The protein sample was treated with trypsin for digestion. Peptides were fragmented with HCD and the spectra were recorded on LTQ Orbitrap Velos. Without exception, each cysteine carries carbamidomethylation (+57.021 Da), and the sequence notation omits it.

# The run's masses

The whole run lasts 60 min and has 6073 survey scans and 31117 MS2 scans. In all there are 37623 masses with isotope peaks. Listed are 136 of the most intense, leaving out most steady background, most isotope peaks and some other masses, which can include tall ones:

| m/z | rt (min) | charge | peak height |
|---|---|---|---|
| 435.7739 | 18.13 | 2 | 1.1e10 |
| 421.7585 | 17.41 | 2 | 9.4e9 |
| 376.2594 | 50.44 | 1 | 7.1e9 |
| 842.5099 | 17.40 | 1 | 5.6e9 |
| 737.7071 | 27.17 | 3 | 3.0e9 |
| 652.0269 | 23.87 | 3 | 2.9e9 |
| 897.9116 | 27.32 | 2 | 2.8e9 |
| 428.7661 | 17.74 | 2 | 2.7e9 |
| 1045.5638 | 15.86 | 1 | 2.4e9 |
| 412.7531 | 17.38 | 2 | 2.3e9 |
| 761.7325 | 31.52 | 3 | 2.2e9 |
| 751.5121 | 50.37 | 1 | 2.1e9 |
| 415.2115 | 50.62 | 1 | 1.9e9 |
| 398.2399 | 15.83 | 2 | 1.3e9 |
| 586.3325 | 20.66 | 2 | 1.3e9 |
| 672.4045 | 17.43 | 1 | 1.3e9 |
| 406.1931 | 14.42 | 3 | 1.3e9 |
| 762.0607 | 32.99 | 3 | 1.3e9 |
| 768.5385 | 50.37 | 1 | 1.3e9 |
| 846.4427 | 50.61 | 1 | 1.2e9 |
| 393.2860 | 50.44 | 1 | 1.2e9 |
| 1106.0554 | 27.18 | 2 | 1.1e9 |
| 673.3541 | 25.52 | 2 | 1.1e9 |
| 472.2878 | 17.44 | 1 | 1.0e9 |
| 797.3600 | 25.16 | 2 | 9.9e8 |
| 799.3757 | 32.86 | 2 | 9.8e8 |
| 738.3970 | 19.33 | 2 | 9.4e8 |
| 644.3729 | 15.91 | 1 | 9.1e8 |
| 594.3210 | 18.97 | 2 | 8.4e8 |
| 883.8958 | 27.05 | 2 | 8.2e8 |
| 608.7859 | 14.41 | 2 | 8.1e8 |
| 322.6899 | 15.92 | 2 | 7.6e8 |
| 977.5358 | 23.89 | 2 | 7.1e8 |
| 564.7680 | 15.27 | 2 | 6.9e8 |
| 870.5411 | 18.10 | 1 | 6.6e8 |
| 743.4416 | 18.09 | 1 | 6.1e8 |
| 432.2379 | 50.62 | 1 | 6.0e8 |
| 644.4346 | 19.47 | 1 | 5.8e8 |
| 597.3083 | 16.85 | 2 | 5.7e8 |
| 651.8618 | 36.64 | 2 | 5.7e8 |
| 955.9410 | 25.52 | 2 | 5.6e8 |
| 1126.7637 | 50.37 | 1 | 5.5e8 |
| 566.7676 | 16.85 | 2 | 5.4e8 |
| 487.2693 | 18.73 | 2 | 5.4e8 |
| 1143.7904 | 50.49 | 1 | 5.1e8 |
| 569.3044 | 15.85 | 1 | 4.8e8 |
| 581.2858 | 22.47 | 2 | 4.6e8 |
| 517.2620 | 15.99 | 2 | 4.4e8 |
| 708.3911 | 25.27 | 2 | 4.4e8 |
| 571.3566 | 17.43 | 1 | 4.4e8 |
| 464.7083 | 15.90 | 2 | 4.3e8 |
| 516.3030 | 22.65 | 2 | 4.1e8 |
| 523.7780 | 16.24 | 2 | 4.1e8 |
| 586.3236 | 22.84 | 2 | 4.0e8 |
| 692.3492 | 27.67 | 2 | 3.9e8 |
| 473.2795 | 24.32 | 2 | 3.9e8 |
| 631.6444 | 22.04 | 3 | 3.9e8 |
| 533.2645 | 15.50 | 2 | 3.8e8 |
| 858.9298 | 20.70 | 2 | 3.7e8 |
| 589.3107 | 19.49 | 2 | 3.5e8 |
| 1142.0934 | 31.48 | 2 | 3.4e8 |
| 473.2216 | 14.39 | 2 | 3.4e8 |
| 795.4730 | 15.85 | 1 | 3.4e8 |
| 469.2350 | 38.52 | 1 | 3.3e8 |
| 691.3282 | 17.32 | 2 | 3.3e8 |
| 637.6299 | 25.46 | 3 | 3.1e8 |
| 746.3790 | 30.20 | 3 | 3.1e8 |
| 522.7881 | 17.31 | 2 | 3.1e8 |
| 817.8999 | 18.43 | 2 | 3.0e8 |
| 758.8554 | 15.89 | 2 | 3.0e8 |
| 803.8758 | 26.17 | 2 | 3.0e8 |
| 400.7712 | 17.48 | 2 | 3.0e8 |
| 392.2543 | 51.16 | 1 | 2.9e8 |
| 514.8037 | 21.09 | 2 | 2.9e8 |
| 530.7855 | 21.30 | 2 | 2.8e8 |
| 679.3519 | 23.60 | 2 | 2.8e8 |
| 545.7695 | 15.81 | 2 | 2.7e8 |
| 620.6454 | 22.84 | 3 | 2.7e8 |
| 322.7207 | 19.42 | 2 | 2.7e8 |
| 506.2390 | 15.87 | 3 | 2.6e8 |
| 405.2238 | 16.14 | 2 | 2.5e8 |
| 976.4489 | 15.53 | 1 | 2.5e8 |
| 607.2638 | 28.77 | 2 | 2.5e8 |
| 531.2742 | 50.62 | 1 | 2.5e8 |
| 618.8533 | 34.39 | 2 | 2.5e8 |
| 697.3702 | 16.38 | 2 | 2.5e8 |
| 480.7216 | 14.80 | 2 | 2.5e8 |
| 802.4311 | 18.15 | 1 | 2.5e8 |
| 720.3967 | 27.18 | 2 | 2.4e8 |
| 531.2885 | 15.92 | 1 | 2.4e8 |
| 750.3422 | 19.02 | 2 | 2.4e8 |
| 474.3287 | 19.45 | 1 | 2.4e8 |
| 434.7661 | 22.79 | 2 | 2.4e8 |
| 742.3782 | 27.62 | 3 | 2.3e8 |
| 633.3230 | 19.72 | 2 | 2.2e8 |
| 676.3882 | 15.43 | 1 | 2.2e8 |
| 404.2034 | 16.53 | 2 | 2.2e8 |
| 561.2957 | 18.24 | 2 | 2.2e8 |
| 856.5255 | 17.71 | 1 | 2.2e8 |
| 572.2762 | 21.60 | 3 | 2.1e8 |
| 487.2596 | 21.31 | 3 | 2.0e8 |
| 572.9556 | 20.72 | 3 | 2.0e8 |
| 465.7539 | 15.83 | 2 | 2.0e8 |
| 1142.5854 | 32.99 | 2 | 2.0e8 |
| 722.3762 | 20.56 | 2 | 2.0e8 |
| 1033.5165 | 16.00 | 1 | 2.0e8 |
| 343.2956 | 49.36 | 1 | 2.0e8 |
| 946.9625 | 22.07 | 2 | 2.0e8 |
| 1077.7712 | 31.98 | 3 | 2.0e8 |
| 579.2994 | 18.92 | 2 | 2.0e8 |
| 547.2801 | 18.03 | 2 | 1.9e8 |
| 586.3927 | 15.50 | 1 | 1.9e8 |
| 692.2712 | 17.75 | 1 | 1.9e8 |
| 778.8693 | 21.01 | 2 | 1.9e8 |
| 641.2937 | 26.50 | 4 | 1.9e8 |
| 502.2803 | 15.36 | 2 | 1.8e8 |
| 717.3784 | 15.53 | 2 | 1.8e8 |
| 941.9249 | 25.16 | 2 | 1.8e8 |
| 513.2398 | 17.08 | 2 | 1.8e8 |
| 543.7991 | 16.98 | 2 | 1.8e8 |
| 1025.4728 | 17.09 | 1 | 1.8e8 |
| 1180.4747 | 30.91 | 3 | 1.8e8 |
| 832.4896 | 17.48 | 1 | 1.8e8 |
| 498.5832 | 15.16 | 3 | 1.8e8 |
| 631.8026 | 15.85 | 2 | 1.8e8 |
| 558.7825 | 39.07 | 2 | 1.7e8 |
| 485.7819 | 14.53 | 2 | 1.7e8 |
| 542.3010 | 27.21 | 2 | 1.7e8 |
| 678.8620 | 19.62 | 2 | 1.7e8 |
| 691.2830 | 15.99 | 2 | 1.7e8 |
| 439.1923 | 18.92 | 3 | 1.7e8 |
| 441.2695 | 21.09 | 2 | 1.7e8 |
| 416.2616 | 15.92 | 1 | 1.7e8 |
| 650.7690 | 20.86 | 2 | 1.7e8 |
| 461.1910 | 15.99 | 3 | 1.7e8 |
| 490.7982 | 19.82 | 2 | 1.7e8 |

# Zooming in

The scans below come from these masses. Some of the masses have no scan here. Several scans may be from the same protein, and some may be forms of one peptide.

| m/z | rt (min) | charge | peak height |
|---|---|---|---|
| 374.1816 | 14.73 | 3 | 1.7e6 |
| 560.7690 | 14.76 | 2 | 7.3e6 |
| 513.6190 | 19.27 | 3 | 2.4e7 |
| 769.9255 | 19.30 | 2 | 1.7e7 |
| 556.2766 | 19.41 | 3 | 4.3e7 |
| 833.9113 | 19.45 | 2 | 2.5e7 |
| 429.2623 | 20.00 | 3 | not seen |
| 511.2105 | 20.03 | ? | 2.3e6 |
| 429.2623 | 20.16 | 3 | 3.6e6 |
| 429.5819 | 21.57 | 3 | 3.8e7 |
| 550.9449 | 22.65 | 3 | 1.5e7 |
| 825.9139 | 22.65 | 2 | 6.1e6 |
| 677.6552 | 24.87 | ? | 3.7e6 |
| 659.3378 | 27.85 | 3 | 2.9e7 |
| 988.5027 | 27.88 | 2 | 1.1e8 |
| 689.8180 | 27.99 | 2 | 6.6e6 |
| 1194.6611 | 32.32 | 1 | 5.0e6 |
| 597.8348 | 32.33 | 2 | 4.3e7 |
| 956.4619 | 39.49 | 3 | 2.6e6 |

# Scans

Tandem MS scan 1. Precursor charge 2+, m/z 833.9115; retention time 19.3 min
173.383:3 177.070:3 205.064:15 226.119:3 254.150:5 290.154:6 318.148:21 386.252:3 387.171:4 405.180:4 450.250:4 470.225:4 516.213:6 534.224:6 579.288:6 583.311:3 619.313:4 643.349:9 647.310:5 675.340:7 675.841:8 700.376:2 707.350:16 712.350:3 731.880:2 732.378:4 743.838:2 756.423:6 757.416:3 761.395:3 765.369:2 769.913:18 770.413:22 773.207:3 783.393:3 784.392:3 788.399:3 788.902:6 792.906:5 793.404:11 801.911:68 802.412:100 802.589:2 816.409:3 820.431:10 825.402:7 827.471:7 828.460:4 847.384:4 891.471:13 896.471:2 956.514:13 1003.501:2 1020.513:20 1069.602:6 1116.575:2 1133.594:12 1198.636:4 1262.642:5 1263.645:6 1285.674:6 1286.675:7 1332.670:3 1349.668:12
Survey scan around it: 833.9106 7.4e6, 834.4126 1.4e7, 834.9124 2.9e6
Sequence: M(+15.99)GLSEIEAIQEM(+15.99)RK (prob. 99%)
Marked peaks: 450.250 = y3 +M(+15.99)RK, 579.288 = y4 +E, 707.350 = y5 +Q, 820.431 = y6 +I, 891.471 = y7 +A, 1020.513 = y8 +E, 1133.594 = y9 +I, 1262.642 = y10 +E, 1349.668 = y11 +S, 675.340 = y11++, 731.880 = y12++ +L, 205.064 = b2 +M(+15.99)G, 318.148 = b3 +L, 405.180 = b4 +S, 534.224 = b5 +E, 647.310 = b6 +I, 847.384 = b8 +EA, 386.252 = y3-CH4SO, 643.349 = y5-CH4SO, 827.471 = y7-CH4SO, 956.514 = y8-CH4SO, 1069.602 = y9-CH4SO, 1116.575 = y9-NH3, 1198.636 = y10-CH4SO, 1285.674 = y11-CH4SO, 254.150 = b3-CH4SO, 387.171 = b4-H2O, 470.225 = b5-CH4SO, 516.213 = b5-H2O, 583.311 = b6-CH4SO, 712.350 = b7-CH4SO, 783.393 = b8-CH4SO, 896.471 = b9-CH4SO, 177.070 = a2, 290.154 = a3, 619.313 = a6, 801.911 = prec-CH4SO++, 825.402 = prec-NH3++, 675.841 = y11++ iso1, 732.378 = y12++ iso1, 802.412 = prec-CH4SO++ iso1, 1263.645 = y10 iso1, 1286.675 = y11-CH4SO iso1

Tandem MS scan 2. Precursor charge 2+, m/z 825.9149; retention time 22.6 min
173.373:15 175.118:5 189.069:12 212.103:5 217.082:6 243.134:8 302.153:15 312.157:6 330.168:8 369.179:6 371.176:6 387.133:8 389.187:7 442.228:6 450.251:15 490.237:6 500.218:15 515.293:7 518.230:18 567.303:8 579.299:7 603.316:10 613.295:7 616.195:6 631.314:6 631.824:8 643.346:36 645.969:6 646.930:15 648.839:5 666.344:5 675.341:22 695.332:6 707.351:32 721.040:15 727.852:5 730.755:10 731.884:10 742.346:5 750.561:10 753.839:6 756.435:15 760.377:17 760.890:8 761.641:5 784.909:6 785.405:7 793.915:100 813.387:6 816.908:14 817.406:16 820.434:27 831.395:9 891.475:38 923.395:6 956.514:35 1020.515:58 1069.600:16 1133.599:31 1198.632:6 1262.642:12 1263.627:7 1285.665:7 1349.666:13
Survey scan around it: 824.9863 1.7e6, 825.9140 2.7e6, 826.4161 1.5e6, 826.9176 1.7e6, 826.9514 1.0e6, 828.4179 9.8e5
Relative to scan 1, the neutral mass is about 15.99 Da lighter. The peaks in common include that scan's y6, y7, y8, y9, y10, y11, y11++ and y12++. Shifted by that mass: that scan's b2 to 189.069, b3 to 302.153, b4 to 389.187, b5 to 518.230, b6 to 631.314.
Sequence: MGLSEIEAIQEM(+15.99)RK (prob. 99%)
Marked peaks: 450.251 = y3 +M(+15.99)RK, 579.299 = y4 +E, 707.351 = y5 +Q, 820.434 = y6 +I, 891.475 = y7 +A, 1020.515 = y8 +E, 1133.599 = y9 +I, 567.303 = y9++, 1262.642 = y10 +E, 631.824 = y10++, 1349.666 = y11 +S, 675.341 = y11++, 731.884 = y12++ +L, 189.069 = b2 +MG, 302.153 = b3 +L, 389.187 = b4 +S, 518.230 = b5 +E, 631.314 = b6 +I, 831.395 = b8 +EA, 515.293 = y4-CH4SO, 756.435 = y6-CH4SO, 956.514 = y8-CH4SO, 1069.600 = y9-CH4SO, 643.346 = y11-CH4SO++, 666.344 = y11-H2O++, 371.176 = b4-H2O, 500.218 = b5-H2O, 613.295 = b6-H2O, 742.346 = b7-H2O, 813.387 = b8-H2O, 490.237 = a5, 603.316 = a6, 793.915 = prec-CH4SO++, 816.908 = prec-H2O++, 817.406 = prec-NH3++, 217.082 = int. SE, 243.134 = int. EI, 312.157 = int. LSE-H2O, 330.168 = int. LSE, 442.228 = int. EAIQ

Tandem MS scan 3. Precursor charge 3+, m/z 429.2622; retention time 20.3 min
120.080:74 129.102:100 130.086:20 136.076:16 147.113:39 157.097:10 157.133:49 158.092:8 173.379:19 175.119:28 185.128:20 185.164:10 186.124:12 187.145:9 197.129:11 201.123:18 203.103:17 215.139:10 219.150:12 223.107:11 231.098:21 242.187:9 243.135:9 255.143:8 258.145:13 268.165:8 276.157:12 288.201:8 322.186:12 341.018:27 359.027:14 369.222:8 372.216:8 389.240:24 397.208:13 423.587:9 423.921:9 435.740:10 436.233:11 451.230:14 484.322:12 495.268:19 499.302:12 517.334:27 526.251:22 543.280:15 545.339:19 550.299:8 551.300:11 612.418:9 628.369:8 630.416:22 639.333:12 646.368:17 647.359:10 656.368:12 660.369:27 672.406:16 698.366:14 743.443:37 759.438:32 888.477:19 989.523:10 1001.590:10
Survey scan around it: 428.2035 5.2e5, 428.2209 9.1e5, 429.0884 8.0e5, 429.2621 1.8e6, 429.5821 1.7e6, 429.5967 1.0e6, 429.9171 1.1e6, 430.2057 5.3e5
Sequence: KGVEEIIKLEK (prob. 99%)
Marked peaks: 147.113 = y1 +K, 276.157 = y2 +E, 389.240 = y3 +L, 517.334 = y4 +K, 630.416 = y5 +I, 1001.590 = y8 +EEI, 186.124 = b2 +KG, 543.280 = b5 +VEE, 656.368 = b6 +I, 129.102 = y1-H2O, 130.086 = y1-NH3, 258.145 = y2-H2O, 372.216 = y3-NH3, 612.418 = y5-H2O, 268.165 = b3-NH3, 397.208 = b4-NH3, 526.251 = b5-NH3, 639.333 = b6-NH3, 628.369 = a6, 423.587 = prec-NH3+++, 423.921 = prec-NH3+++ iso1

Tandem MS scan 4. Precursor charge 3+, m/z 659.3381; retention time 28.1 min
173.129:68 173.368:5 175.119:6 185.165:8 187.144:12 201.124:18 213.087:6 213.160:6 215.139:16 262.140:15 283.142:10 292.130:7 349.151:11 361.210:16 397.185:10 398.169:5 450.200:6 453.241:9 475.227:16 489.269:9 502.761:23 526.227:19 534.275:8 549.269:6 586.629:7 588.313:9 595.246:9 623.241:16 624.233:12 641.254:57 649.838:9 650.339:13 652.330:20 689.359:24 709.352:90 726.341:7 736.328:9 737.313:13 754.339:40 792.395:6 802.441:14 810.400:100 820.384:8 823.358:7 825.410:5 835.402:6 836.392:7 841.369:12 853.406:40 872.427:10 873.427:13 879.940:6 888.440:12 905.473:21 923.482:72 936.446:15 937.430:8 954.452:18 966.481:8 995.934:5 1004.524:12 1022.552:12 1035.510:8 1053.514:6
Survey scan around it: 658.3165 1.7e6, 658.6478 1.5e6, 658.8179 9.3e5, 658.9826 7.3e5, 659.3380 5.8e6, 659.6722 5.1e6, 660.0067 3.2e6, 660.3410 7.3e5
Sequence: SLPGQNEDLVLTGYQVDK (prob. 99%)
Marked peaks: 262.140 = y2 +DK, 361.210 = y3 +V, 489.269 = y4 +Q, 652.330 = y5 +Y, 709.352 = y6 +G, 810.400 = y7 +T, 923.482 = y8 +L, 1022.552 = y9 +V, 888.440 = y16++, 201.124 = b2 +SL, 726.341 = b7, 841.369 = b8 +D, 954.452 = b9 +L, 1053.514 = b10 +V, 792.395 = y7-H2O, 905.473 = y8-H2O, 453.241 = y8-H2O++, 823.358 = b8-H2O, 936.446 = b9-H2O, 937.430 = b9-NH3, 1035.510 = b10-H2O, 173.129 = a2, 185.165 = int. LV-CO, 187.144 = int. LT-CO, 213.160 = int. LV, 215.139 = int. LT, 283.142 = int. PGQ, 292.130 = int. YQ, 349.151 = int. GYQ, 397.185 = int. PGQN, 450.200 = int. TGYQ, 526.227 = int. PGQNE, 641.254 = int. PGQNED

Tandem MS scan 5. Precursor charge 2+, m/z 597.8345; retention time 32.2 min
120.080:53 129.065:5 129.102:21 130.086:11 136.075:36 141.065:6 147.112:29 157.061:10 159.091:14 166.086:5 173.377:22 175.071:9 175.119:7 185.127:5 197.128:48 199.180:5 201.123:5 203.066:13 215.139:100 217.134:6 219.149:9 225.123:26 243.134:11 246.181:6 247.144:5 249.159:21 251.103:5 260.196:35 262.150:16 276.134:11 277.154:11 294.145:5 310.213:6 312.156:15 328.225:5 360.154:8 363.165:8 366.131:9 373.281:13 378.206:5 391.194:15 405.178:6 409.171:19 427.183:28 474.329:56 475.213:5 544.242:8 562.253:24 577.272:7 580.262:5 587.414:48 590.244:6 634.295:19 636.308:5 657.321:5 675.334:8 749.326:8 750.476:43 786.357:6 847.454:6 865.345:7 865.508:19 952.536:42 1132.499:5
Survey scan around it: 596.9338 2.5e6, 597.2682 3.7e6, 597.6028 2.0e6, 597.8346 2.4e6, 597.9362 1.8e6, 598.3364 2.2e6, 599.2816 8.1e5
Sequence: ELSDYITILK (prob. 99%)
Marked peaks: 147.112 = y1 +K, 260.196 = y2 +L, 373.281 = y3 +I, 474.329 = y4 +T, 587.414 = y5 +I, 750.476 = y6 +Y, 865.508 = y7 +D, 952.536 = y8 +S, 243.134 = b2 +EL, 129.102 = y1-H2O, 130.086 = y1-NH3, 225.123 = b2-H2O, 312.156 = b3-H2O, 427.183 = b4-H2O, 590.244 = b5-H2O, 215.139 = a2, 175.071 = int. SD-CO, 201.123 = int. LS, 203.066 = int. SD, 249.159 = int. YI-CO, 277.154 = int. YI, 310.213 = int. ITI-H2O, 328.225 = int. ITI, 366.131 = int. SDY, 136.075 = imm. Y

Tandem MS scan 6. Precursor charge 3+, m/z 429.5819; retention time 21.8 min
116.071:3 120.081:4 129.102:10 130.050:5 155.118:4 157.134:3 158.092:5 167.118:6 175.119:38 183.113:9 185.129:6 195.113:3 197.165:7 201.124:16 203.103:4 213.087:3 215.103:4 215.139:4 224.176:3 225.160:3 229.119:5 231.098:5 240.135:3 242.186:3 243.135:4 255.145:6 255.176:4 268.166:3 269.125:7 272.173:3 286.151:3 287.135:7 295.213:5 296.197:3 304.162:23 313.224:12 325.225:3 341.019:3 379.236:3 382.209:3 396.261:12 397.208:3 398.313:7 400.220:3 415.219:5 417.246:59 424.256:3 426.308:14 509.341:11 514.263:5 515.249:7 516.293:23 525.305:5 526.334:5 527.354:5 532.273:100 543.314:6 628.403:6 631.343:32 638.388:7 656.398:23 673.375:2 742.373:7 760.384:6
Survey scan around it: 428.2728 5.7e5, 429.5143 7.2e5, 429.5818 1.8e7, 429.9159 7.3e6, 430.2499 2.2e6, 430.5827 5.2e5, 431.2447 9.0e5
Sequence: LKALTSELANAR (prob. 60%); alternatively LKALTESLANAR (prob. 30%)
The peaks leave doubt about the order of one residue pair.
Marked peaks (best match): 175.119 = y1 +R, 242.186 = b2 +LK, 313.224 = b3 +A, 426.308 = b4 +L, 527.354 = b5 +T, 158.092 = y1-NH3, 224.176 = b2-H2O, 225.160 = b2-NH3, 295.213 = b3-H2O, 296.197 = b3-NH3, 509.341 = b5-H2O, 255.176 = b5-H2O++, 398.313 = a4

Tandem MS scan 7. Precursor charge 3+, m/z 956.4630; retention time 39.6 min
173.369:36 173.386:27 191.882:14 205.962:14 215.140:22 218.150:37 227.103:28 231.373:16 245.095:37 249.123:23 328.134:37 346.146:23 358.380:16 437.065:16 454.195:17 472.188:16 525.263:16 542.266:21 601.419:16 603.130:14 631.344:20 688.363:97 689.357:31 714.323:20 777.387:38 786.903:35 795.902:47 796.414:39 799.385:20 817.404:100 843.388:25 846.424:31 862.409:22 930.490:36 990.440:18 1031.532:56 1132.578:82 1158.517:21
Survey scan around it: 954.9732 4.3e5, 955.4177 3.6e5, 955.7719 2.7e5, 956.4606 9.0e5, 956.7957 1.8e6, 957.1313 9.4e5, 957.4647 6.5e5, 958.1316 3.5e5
Sequence: EFPEMNLESVTPM(+15.99)TLTTLEGGNLEAK (prob. 90%)
Marked peaks: 218.150 = y2 +AK, 631.344 = y6, 688.363 = y7 +G, 817.404 = y8 +E, 930.490 = y9 +L, 1031.532 = y10 +T, 1132.578 = y11 +T, 795.902 = y15++, 846.424 = y16++ +T, 990.440 = b8, 799.385 = y8-H2O, 786.903 = y15-H2O++, 1158.517 = b10-H2O, 249.123 = a2, 215.140 = int. TL, 227.103 = int. PE, 245.095 = int. PM(+15.99), 328.134 = int. TPM(+15.99)-H2O, 346.146 = int. TPM(+15.99), 472.188 = int. PEMN

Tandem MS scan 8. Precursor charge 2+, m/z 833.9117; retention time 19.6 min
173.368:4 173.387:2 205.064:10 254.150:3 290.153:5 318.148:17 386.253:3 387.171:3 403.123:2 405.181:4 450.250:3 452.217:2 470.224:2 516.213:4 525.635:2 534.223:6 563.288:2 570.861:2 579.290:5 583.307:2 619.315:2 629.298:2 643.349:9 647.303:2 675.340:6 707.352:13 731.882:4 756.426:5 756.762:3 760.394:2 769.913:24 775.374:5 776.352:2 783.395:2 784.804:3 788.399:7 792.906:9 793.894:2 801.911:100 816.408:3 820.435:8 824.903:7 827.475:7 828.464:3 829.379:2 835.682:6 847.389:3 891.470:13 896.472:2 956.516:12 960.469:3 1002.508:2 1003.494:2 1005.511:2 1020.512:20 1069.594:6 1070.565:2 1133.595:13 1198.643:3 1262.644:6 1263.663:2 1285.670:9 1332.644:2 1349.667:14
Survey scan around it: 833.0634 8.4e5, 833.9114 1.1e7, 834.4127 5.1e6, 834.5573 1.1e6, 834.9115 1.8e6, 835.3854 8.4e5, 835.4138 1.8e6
Same precursor as scan 1 and at about the same time. Recurring here: that scan's y6, y7, y8, y9, y10, y11, y11++ and y12++.
Sequence: M(+15.99)GLSEIEAIQEM(+15.99)RK (prob. 99%)
Marked peaks: 450.250 = y3 +M(+15.99)RK, 579.290 = y4 +E, 707.352 = y5 +Q, 820.435 = y6 +I, 891.470 = y7 +A, 1020.512 = y8 +E, 1133.595 = y9 +I, 1262.644 = y10 +E, 1349.667 = y11 +S, 675.340 = y11++, 731.882 = y12++ +L, 760.394 = y13++ +G, 205.064 = b2 +M(+15.99)G, 318.148 = b3 +L, 405.181 = b4 +S, 534.223 = b5 +E, 647.303 = b6 +I, 776.352 = b7 +E, 847.389 = b8 +A, 960.469 = b9 +I, 386.253 = y3-CH4SO, 643.349 = y5-CH4SO, 827.475 = y7-CH4SO, 956.516 = y8-CH4SO, 1002.508 = y8-H2O, 1003.494 = y8-NH3, 1069.594 = y9-CH4SO, 1198.643 = y10-CH4SO, 1285.670 = y11-CH4SO, 1332.644 = y11-NH3, 254.150 = b3-CH4SO, 387.171 = b4-H2O, 470.224 = b5-CH4SO, 516.213 = b5-H2O, 583.307 = b6-CH4SO, 629.298 = b6-H2O, 829.379 = b8-H2O, 896.472 = b9-CH4SO, 290.153 = a3, 619.315 = a6, 801.911 = prec-CH4SO++, 824.903 = prec-H2O++

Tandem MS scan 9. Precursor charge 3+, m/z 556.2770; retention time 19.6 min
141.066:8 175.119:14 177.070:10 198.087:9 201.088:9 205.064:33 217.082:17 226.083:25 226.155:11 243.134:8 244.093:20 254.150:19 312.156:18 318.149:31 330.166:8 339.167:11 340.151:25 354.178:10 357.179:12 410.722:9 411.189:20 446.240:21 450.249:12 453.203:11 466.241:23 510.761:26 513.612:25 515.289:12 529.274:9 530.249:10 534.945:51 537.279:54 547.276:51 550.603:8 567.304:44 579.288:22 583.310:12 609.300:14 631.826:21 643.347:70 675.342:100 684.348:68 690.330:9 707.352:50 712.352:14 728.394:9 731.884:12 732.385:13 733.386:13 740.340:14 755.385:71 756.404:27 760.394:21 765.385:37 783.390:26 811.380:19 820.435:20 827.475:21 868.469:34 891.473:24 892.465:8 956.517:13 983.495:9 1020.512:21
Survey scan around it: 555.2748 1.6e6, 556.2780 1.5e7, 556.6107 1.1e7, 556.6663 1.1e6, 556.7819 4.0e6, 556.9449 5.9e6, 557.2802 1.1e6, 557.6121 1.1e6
Same neutral mass as scan 8, in a different charge state and at about the same time. Recurring here: scan 8's y4, y5, y6, y7, y8, y11++, y12++ and y13++.
Sequence: M(+15.99)GLSEIEAIQEM(+15.99)RK (prob. 99%)
Marked peaks: 450.249 = y3 +M(+15.99)RK, 579.288 = y4 +E, 707.352 = y5 +Q, 354.178 = y5++, 820.435 = y6 +I, 410.722 = y6++, 891.473 = y7 +A, 446.240 = y7++, 1020.512 = y8 +E, 510.761 = y8++, 567.304 = y9++ +I, 631.826 = y10++ +E, 675.342 = y11++ +S, 731.884 = y12++ +L, 760.394 = y13++ +G, 205.064 = b2 +M(+15.99)G, 318.149 = b3 +L, 690.330 = y5-NH3, 827.475 = y7-CH4SO, 956.517 = y8-CH4SO, 643.347 = y11-CH4SO++, 728.394 = y13-CH4SO++, 141.066 = b2-CH4SO, 254.150 = b3-CH4SO, 583.310 = b6-CH4SO, 712.352 = b7-CH4SO, 783.390 = b8-CH4SO, 177.070 = a2, 534.945 = prec-CH4SO+++, 550.603 = prec-NH3+++, 312.156 = int. LSE-H2O, 330.166 = int. LSE, 732.385 = y12++ iso1

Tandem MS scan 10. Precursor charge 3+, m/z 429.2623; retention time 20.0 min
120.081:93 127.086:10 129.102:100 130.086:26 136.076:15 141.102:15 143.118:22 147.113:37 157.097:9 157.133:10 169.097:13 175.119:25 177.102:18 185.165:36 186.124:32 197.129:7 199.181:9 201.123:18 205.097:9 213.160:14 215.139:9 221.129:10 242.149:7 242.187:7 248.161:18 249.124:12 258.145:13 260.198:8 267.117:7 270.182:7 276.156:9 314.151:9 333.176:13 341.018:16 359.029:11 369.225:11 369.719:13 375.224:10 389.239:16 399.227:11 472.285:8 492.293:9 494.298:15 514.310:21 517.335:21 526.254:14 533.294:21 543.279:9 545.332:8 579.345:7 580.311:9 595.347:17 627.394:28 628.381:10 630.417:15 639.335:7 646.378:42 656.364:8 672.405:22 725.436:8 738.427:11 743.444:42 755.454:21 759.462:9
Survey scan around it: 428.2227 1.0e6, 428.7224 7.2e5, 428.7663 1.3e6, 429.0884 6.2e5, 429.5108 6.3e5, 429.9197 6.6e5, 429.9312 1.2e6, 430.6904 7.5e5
The same precursor as scan 3 and at about the same time. The peaks in common include that scan's b2, b5, b6, y1, y2, y3, y4 and y5.
Sequence: KGVEEIIKLEK (prob. 99%)
Marked peaks: 147.113 = y1 +K, 276.156 = y2 +E, 389.239 = y3 +L, 517.335 = y4 +K, 630.417 = y5 +I, 579.345 = y10++, 186.124 = b2 +KG, 543.279 = b5 +VEE, 656.364 = b6 +I, 129.102 = y1-H2O, 130.086 = y1-NH3, 258.145 = y2-H2O, 492.293 = y8-H2O++, 169.097 = b2-NH3, 526.254 = b5-NH3, 639.335 = b6-NH3

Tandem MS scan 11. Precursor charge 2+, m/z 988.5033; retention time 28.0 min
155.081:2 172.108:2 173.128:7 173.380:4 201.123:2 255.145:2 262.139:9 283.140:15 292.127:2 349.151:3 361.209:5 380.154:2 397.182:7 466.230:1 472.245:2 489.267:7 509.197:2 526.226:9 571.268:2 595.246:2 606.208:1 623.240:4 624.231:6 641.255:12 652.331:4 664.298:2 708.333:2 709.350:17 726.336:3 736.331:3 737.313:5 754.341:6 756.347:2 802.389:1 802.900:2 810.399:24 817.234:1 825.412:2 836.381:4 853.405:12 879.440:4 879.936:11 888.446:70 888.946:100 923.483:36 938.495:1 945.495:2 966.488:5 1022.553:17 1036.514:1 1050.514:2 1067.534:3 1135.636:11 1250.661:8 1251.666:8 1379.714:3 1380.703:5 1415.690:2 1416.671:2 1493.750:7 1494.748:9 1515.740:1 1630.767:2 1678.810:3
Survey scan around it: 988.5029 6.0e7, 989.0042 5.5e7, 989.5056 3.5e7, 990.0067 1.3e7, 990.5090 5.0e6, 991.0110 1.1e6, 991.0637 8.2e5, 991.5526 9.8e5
Same neutral mass as scan 4, at another charge and at about the same time. The peaks in common include that scan's y3, y4, y5, y6, y7, y8, y9 and y16++.
Sequence: SLPGQNEDLVLTGYQVDK (prob. 99%)
Marked peaks: 262.139 = y2 +DK, 361.209 = y3 +V, 489.267 = y4 +Q, 652.331 = y5 +Y, 709.350 = y6 +G, 810.399 = y7 +T, 923.483 = y8 +L, 1022.553 = y9 +V, 1135.636 = y10 +L, 1250.661 = y11 +D, 1379.714 = y12 +E, 1493.750 = y13 +N, 888.446 = y16++ +PGQ, 201.123 = b2 +SL, 726.336 = b7, 472.245 = y4-NH3, 802.900 = y14-NH3++, 879.440 = y16-H2O++, 879.936 = y16-NH3++, 466.230 = b5-NH3, 708.333 = b7-H2O, 173.128 = a2, 155.081 = int. PG, 283.140 = int. PGQ, 292.127 = int. YQ, 349.151 = int. GYQ, 397.182 = int. PGQN, 526.226 = int. PGQNE, 641.255 = int. PGQNED, 888.946 = y16++ iso1, 1251.666 = y11 iso1, 1494.748 = y13 iso1

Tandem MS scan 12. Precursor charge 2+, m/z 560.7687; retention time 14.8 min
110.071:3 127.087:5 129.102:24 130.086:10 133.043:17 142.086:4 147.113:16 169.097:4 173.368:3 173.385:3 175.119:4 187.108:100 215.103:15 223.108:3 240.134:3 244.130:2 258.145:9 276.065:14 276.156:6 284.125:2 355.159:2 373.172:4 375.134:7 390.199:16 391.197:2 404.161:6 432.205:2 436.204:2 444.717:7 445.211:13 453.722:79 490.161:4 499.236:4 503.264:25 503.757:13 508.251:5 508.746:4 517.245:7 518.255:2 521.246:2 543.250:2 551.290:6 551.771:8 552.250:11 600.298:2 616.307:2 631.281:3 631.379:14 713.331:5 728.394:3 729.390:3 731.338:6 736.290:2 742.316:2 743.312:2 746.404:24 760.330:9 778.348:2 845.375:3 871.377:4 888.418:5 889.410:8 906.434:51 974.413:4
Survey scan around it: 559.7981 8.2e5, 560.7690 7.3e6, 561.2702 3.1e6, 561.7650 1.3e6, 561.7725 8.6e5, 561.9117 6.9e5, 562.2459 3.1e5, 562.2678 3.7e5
Sequence: DVCDKINEK (prob. 99%)
Marked peaks: 147.113 = y1 +K, 276.156 = y2 +E, 390.199 = y3 +N, 631.379 = y5 +KI, 746.404 = y6 +D, 906.434 = y7 +C, 453.722 = y7++, 215.103 = b2 +DV, 375.134 = b3 +C, 490.161 = b4 +D, 731.338 = b6 +KI, 845.375 = b7 +N, 129.102 = y1-H2O, 130.086 = y1-NH3, 258.145 = y2-H2O, 373.172 = y3-NH3, 728.394 = y6-H2O, 888.418 = y7-H2O, 889.410 = y7-NH3, 444.717 = y7-H2O++, 445.211 = y7-NH3++, 713.331 = b6-H2O, 187.108 = a2, 552.250 = prec-NH3++, 244.130 = int. DK, 276.065 = int. CD, 404.161 = int. CDK, 517.245 = int. CDKI, 133.043 = imm. C(cam)

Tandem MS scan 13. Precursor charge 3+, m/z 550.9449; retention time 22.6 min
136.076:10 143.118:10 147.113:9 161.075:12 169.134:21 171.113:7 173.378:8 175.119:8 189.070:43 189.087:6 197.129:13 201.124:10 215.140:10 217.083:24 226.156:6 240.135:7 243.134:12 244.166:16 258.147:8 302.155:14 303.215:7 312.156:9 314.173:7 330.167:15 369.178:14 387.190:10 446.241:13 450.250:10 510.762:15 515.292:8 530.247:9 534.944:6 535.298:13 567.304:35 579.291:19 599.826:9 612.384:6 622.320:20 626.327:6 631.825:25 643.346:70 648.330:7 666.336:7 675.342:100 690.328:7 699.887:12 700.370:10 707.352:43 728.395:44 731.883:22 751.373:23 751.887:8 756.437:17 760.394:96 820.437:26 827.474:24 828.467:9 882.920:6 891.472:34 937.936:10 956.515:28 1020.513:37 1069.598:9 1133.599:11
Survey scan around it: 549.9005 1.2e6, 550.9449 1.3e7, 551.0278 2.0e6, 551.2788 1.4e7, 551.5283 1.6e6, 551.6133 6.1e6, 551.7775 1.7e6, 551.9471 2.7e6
Same neutral mass as scan 2, in a different charge state and at about the same time. The peaks in common include that scan's y6, y7, y8, y9, y9++, y10++, y11++ and y12++.
Sequence: MGLSEIEAIQEM(+15.99)RK (prob. 99%)
Marked peaks: 147.113 = y1 +K, 303.215 = y2 +R, 450.250 = y3 +M(+15.99), 579.291 = y4 +E, 707.352 = y5 +Q, 820.437 = y6 +I, 891.472 = y7 +A, 446.241 = y7++, 1020.513 = y8 +E, 510.762 = y8++, 1133.599 = y9 +I, 567.304 = y9++, 631.825 = y10++ +E, 675.342 = y11++ +S, 731.883 = y12++ +L, 760.394 = y13++ +G, 189.070 = b2 +MG, 302.155 = b3 +L, 515.292 = y4-CH4SO, 690.328 = y5-NH3, 756.437 = y6-CH4SO, 827.474 = y7-CH4SO, 956.515 = y8-CH4SO, 1069.598 = y9-CH4SO, 599.826 = y10-CH4SO++, 643.346 = y11-CH4SO++, 666.336 = y11-H2O++, 699.887 = y12-CH4SO++, 728.395 = y13-CH4SO++, 751.887 = y13-NH3++, 161.075 = a2, 143.118 = int. GL-CO, 171.113 = int. GL, 189.087 = int. SE-CO, 201.124 = int. LS, 215.140 = int. EI-CO, 217.083 = int. SE, 240.135 = int. GLS-H2O, 243.134 = int. EI, 258.147 = int. GLS, 312.156 = int. LSE-H2O, 314.173 = int. IEA, 330.167 = int. LSE, 387.190 = int. GLSE

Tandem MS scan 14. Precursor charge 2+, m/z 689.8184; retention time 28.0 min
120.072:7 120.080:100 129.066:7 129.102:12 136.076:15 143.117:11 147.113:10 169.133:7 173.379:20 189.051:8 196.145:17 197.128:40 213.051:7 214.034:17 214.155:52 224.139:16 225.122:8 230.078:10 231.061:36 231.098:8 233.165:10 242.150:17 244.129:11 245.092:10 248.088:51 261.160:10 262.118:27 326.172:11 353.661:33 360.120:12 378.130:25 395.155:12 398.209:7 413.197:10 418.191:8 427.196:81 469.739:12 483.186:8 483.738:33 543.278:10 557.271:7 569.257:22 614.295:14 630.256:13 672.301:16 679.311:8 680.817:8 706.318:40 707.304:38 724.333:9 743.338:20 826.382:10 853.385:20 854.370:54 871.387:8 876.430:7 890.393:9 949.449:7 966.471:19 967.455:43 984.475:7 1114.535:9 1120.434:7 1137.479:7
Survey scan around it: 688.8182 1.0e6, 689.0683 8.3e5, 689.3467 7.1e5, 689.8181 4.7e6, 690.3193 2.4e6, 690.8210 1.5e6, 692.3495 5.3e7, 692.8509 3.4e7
Sequence: QLTEDHFLFND (prob. 99%)
Marked peaks: 248.088 = y2 +ND, 395.155 = y3 +F, 1137.479 = y9, 569.257 = y9++, 242.150 = b2 +QL, 724.333 = b6, 871.387 = b7 +F, 984.475 = b8 +L, 230.078 = y2-H2O, 231.061 = y2-NH3, 378.130 = y3-NH3, 224.139 = b2-H2O, 225.122 = b2-NH3, 326.172 = b3-NH3, 706.318 = b6-H2O, 707.304 = b6-NH3, 353.661 = b6-H2O++, 853.385 = b7-H2O, 854.370 = b7-NH3, 427.196 = b7-H2O++, 966.471 = b8-H2O, 967.455 = b8-NH3, 483.738 = b8-H2O++, 1114.535 = b9-NH3, 557.271 = b9-H2O++, 614.295 = b10-H2O++, 214.155 = a2, 680.817 = prec-H2O++, 231.098 = int. TE, 233.165 = int. FL-CO, 261.160 = int. FL, 262.118 = int. FN, 483.186 = int. TEDH, 120.080 = imm. F

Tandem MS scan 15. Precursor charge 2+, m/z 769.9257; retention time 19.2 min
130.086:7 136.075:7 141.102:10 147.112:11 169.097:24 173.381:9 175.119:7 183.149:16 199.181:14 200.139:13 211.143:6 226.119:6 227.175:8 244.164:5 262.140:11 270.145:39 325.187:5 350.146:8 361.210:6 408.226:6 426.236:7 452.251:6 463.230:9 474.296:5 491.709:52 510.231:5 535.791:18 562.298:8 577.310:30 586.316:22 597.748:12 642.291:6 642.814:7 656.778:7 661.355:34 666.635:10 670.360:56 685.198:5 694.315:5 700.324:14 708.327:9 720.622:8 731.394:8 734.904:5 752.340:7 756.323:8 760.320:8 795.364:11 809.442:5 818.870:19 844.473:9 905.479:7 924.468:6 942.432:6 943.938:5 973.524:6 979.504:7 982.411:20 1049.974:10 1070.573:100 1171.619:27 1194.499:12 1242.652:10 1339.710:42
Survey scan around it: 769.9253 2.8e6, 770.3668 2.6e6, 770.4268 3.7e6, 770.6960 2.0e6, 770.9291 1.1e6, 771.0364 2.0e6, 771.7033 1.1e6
Sequence: AKPATPEIQEIVDK (prob. 99%)
Marked peaks: 147.112 = y1 +K, 262.140 = y2 +D, 361.210 = y3 +V, 474.296 = y4 +I, 731.394 = y6 +QE, 844.473 = y7 +I, 973.524 = y8 +E, 1070.573 = y9 +P, 535.791 = y9++, 1171.619 = y10 +T, 586.316 = y10++, 1242.652 = y11 +A, 1339.710 = y12 +P, 670.360 = y12++, 200.139 = b2 +AK, 130.086 = y1-NH3, 577.310 = y10-H2O++, 661.355 = y12-H2O++, 452.251 = b5-NH3, 141.102 = int. PA-CO, 169.097 = int. PA, 270.145 = int. PAT

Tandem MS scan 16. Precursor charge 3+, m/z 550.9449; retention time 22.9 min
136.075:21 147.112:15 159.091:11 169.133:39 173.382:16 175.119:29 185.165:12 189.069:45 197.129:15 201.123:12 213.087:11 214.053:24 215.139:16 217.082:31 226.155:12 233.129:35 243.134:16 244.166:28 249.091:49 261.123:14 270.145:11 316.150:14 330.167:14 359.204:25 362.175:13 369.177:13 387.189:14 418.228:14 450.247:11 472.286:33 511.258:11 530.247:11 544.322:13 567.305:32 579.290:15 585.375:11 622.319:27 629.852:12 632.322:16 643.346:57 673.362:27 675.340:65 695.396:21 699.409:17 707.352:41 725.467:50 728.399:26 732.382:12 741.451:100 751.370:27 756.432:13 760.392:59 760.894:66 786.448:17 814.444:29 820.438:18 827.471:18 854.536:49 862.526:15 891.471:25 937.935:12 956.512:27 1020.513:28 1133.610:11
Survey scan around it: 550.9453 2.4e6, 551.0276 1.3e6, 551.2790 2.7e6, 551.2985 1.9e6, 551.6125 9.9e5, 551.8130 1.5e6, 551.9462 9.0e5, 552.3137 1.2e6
The same precursor as scan 13 and at about the same time. Recurring here: that scan's y5, y6, y7, y8, y9, y9++, y11++ and y13++.
Sequence: MGLSEIEAIQEM(+15.99)RK (prob. 99%)
Marked peaks: 147.112 = y1 +K, 450.247 = y3 +M(+15.99)R, 579.290 = y4 +E, 707.352 = y5 +Q, 820.438 = y6 +I, 891.471 = y7 +A, 1020.513 = y8 +E, 1133.610 = y9 +I, 567.305 = y9++, 675.340 = y11++ +SE, 760.392 = y13++ +GL, 189.069 = b2 +MG, 756.432 = y6-CH4SO, 827.471 = y7-CH4SO, 956.512 = y8-CH4SO, 330.167 = int. LSE, 387.189 = int. GLSE, 760.894 = y13++ iso1

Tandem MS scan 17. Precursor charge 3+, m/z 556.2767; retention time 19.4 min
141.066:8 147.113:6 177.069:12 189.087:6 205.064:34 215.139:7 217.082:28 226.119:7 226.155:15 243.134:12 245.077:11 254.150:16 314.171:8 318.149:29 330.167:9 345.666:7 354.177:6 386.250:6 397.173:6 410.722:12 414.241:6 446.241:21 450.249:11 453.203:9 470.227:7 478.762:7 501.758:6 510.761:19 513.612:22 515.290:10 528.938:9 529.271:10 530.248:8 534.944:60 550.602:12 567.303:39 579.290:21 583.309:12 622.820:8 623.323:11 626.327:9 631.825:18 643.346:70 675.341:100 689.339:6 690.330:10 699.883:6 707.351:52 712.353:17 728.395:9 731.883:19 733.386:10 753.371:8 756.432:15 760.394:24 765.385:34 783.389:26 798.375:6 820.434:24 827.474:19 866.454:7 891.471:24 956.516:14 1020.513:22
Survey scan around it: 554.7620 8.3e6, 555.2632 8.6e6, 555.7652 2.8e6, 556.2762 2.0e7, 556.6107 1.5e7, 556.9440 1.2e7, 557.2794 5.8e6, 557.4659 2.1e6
The same neutral mass as scan 1, in a different charge state and at about the same time. Shared peaks include that scan's y3, y4, y5, y6, y7, y8, y11++ and y12++.
Sequence: M(+15.99)GLSEIEAIQEM(+15.99)RK (prob. 99%)
Marked peaks: 147.113 = y1 +K, 450.249 = y3 +M(+15.99)R, 579.290 = y4 +E, 707.351 = y5 +Q, 354.177 = y5++, 820.434 = y6 +I, 410.722 = y6++, 891.471 = y7 +A, 446.241 = y7++, 1020.513 = y8 +E, 510.761 = y8++, 567.303 = y9++ +I, 631.825 = y10++ +E, 675.341 = y11++ +S, 731.883 = y12++ +L, 760.394 = y13++ +G, 205.064 = b2 +M(+15.99)G, 318.149 = b3 +L, 386.250 = y3-CH4SO, 515.290 = y4-CH4SO, 689.339 = y5-H2O, 690.330 = y5-NH3, 345.666 = y5-NH3++, 756.432 = y6-CH4SO, 827.474 = y7-CH4SO, 414.241 = y7-CH4SO++, 956.516 = y8-CH4SO, 478.762 = y8-CH4SO++, 501.758 = y8-H2O++, 622.820 = y10-H2O++, 699.883 = y12-CH4SO++, 728.395 = y13-CH4SO++, 141.066 = b2-CH4SO, 254.150 = b3-CH4SO, 470.227 = b5-CH4SO, 583.309 = b6-CH4SO, 712.353 = b7-CH4SO, 783.389 = b8-CH4SO, 177.069 = a2, 534.944 = prec-CH4SO+++, 550.602 = prec-NH3+++, 189.087 = int. SE-CO, 215.139 = int. EI-CO, 217.082 = int. SE, 243.134 = int. EI, 314.171 = int. IEA, 330.167 = int. LSE, 623.323 = y10-H2O++ iso1

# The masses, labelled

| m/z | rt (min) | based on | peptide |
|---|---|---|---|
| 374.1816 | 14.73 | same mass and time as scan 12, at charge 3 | DVCDKINEK |
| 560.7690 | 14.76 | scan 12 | DVCDKINEK |
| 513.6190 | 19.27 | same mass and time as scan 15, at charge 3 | AKPATPEIQEIVDK |
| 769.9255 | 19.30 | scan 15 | AKPATPEIQEIVDK |
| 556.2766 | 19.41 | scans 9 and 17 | M(+15.99)GLSEIEAIQEM(+15.99)RK |
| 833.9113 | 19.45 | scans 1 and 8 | M(+15.99)GLSEIEAIQEM(+15.99)RK |
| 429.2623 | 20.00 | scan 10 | KGVEEIIKLEK |
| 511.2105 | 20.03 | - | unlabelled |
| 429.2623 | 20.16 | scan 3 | KGVEEIIKLEK |
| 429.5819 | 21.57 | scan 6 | LKALTSELANAR (uncertain) |
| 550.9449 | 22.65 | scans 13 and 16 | MGLSEIEAIQEM(+15.99)RK |
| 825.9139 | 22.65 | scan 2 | MGLSEIEAIQEM(+15.99)RK |
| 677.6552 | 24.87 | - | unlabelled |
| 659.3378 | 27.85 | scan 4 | SLPGQNEDLVLTGYQVDK |
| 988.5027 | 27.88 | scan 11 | SLPGQNEDLVLTGYQVDK |
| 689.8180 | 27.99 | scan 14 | QLTEDHFLFND |
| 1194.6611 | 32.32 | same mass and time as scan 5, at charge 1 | ELSDYITILK |
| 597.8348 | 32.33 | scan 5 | ELSDYITILK |
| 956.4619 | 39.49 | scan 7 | EFPEMNLESVTPM(+15.99)TLTTLEGGNLEAK |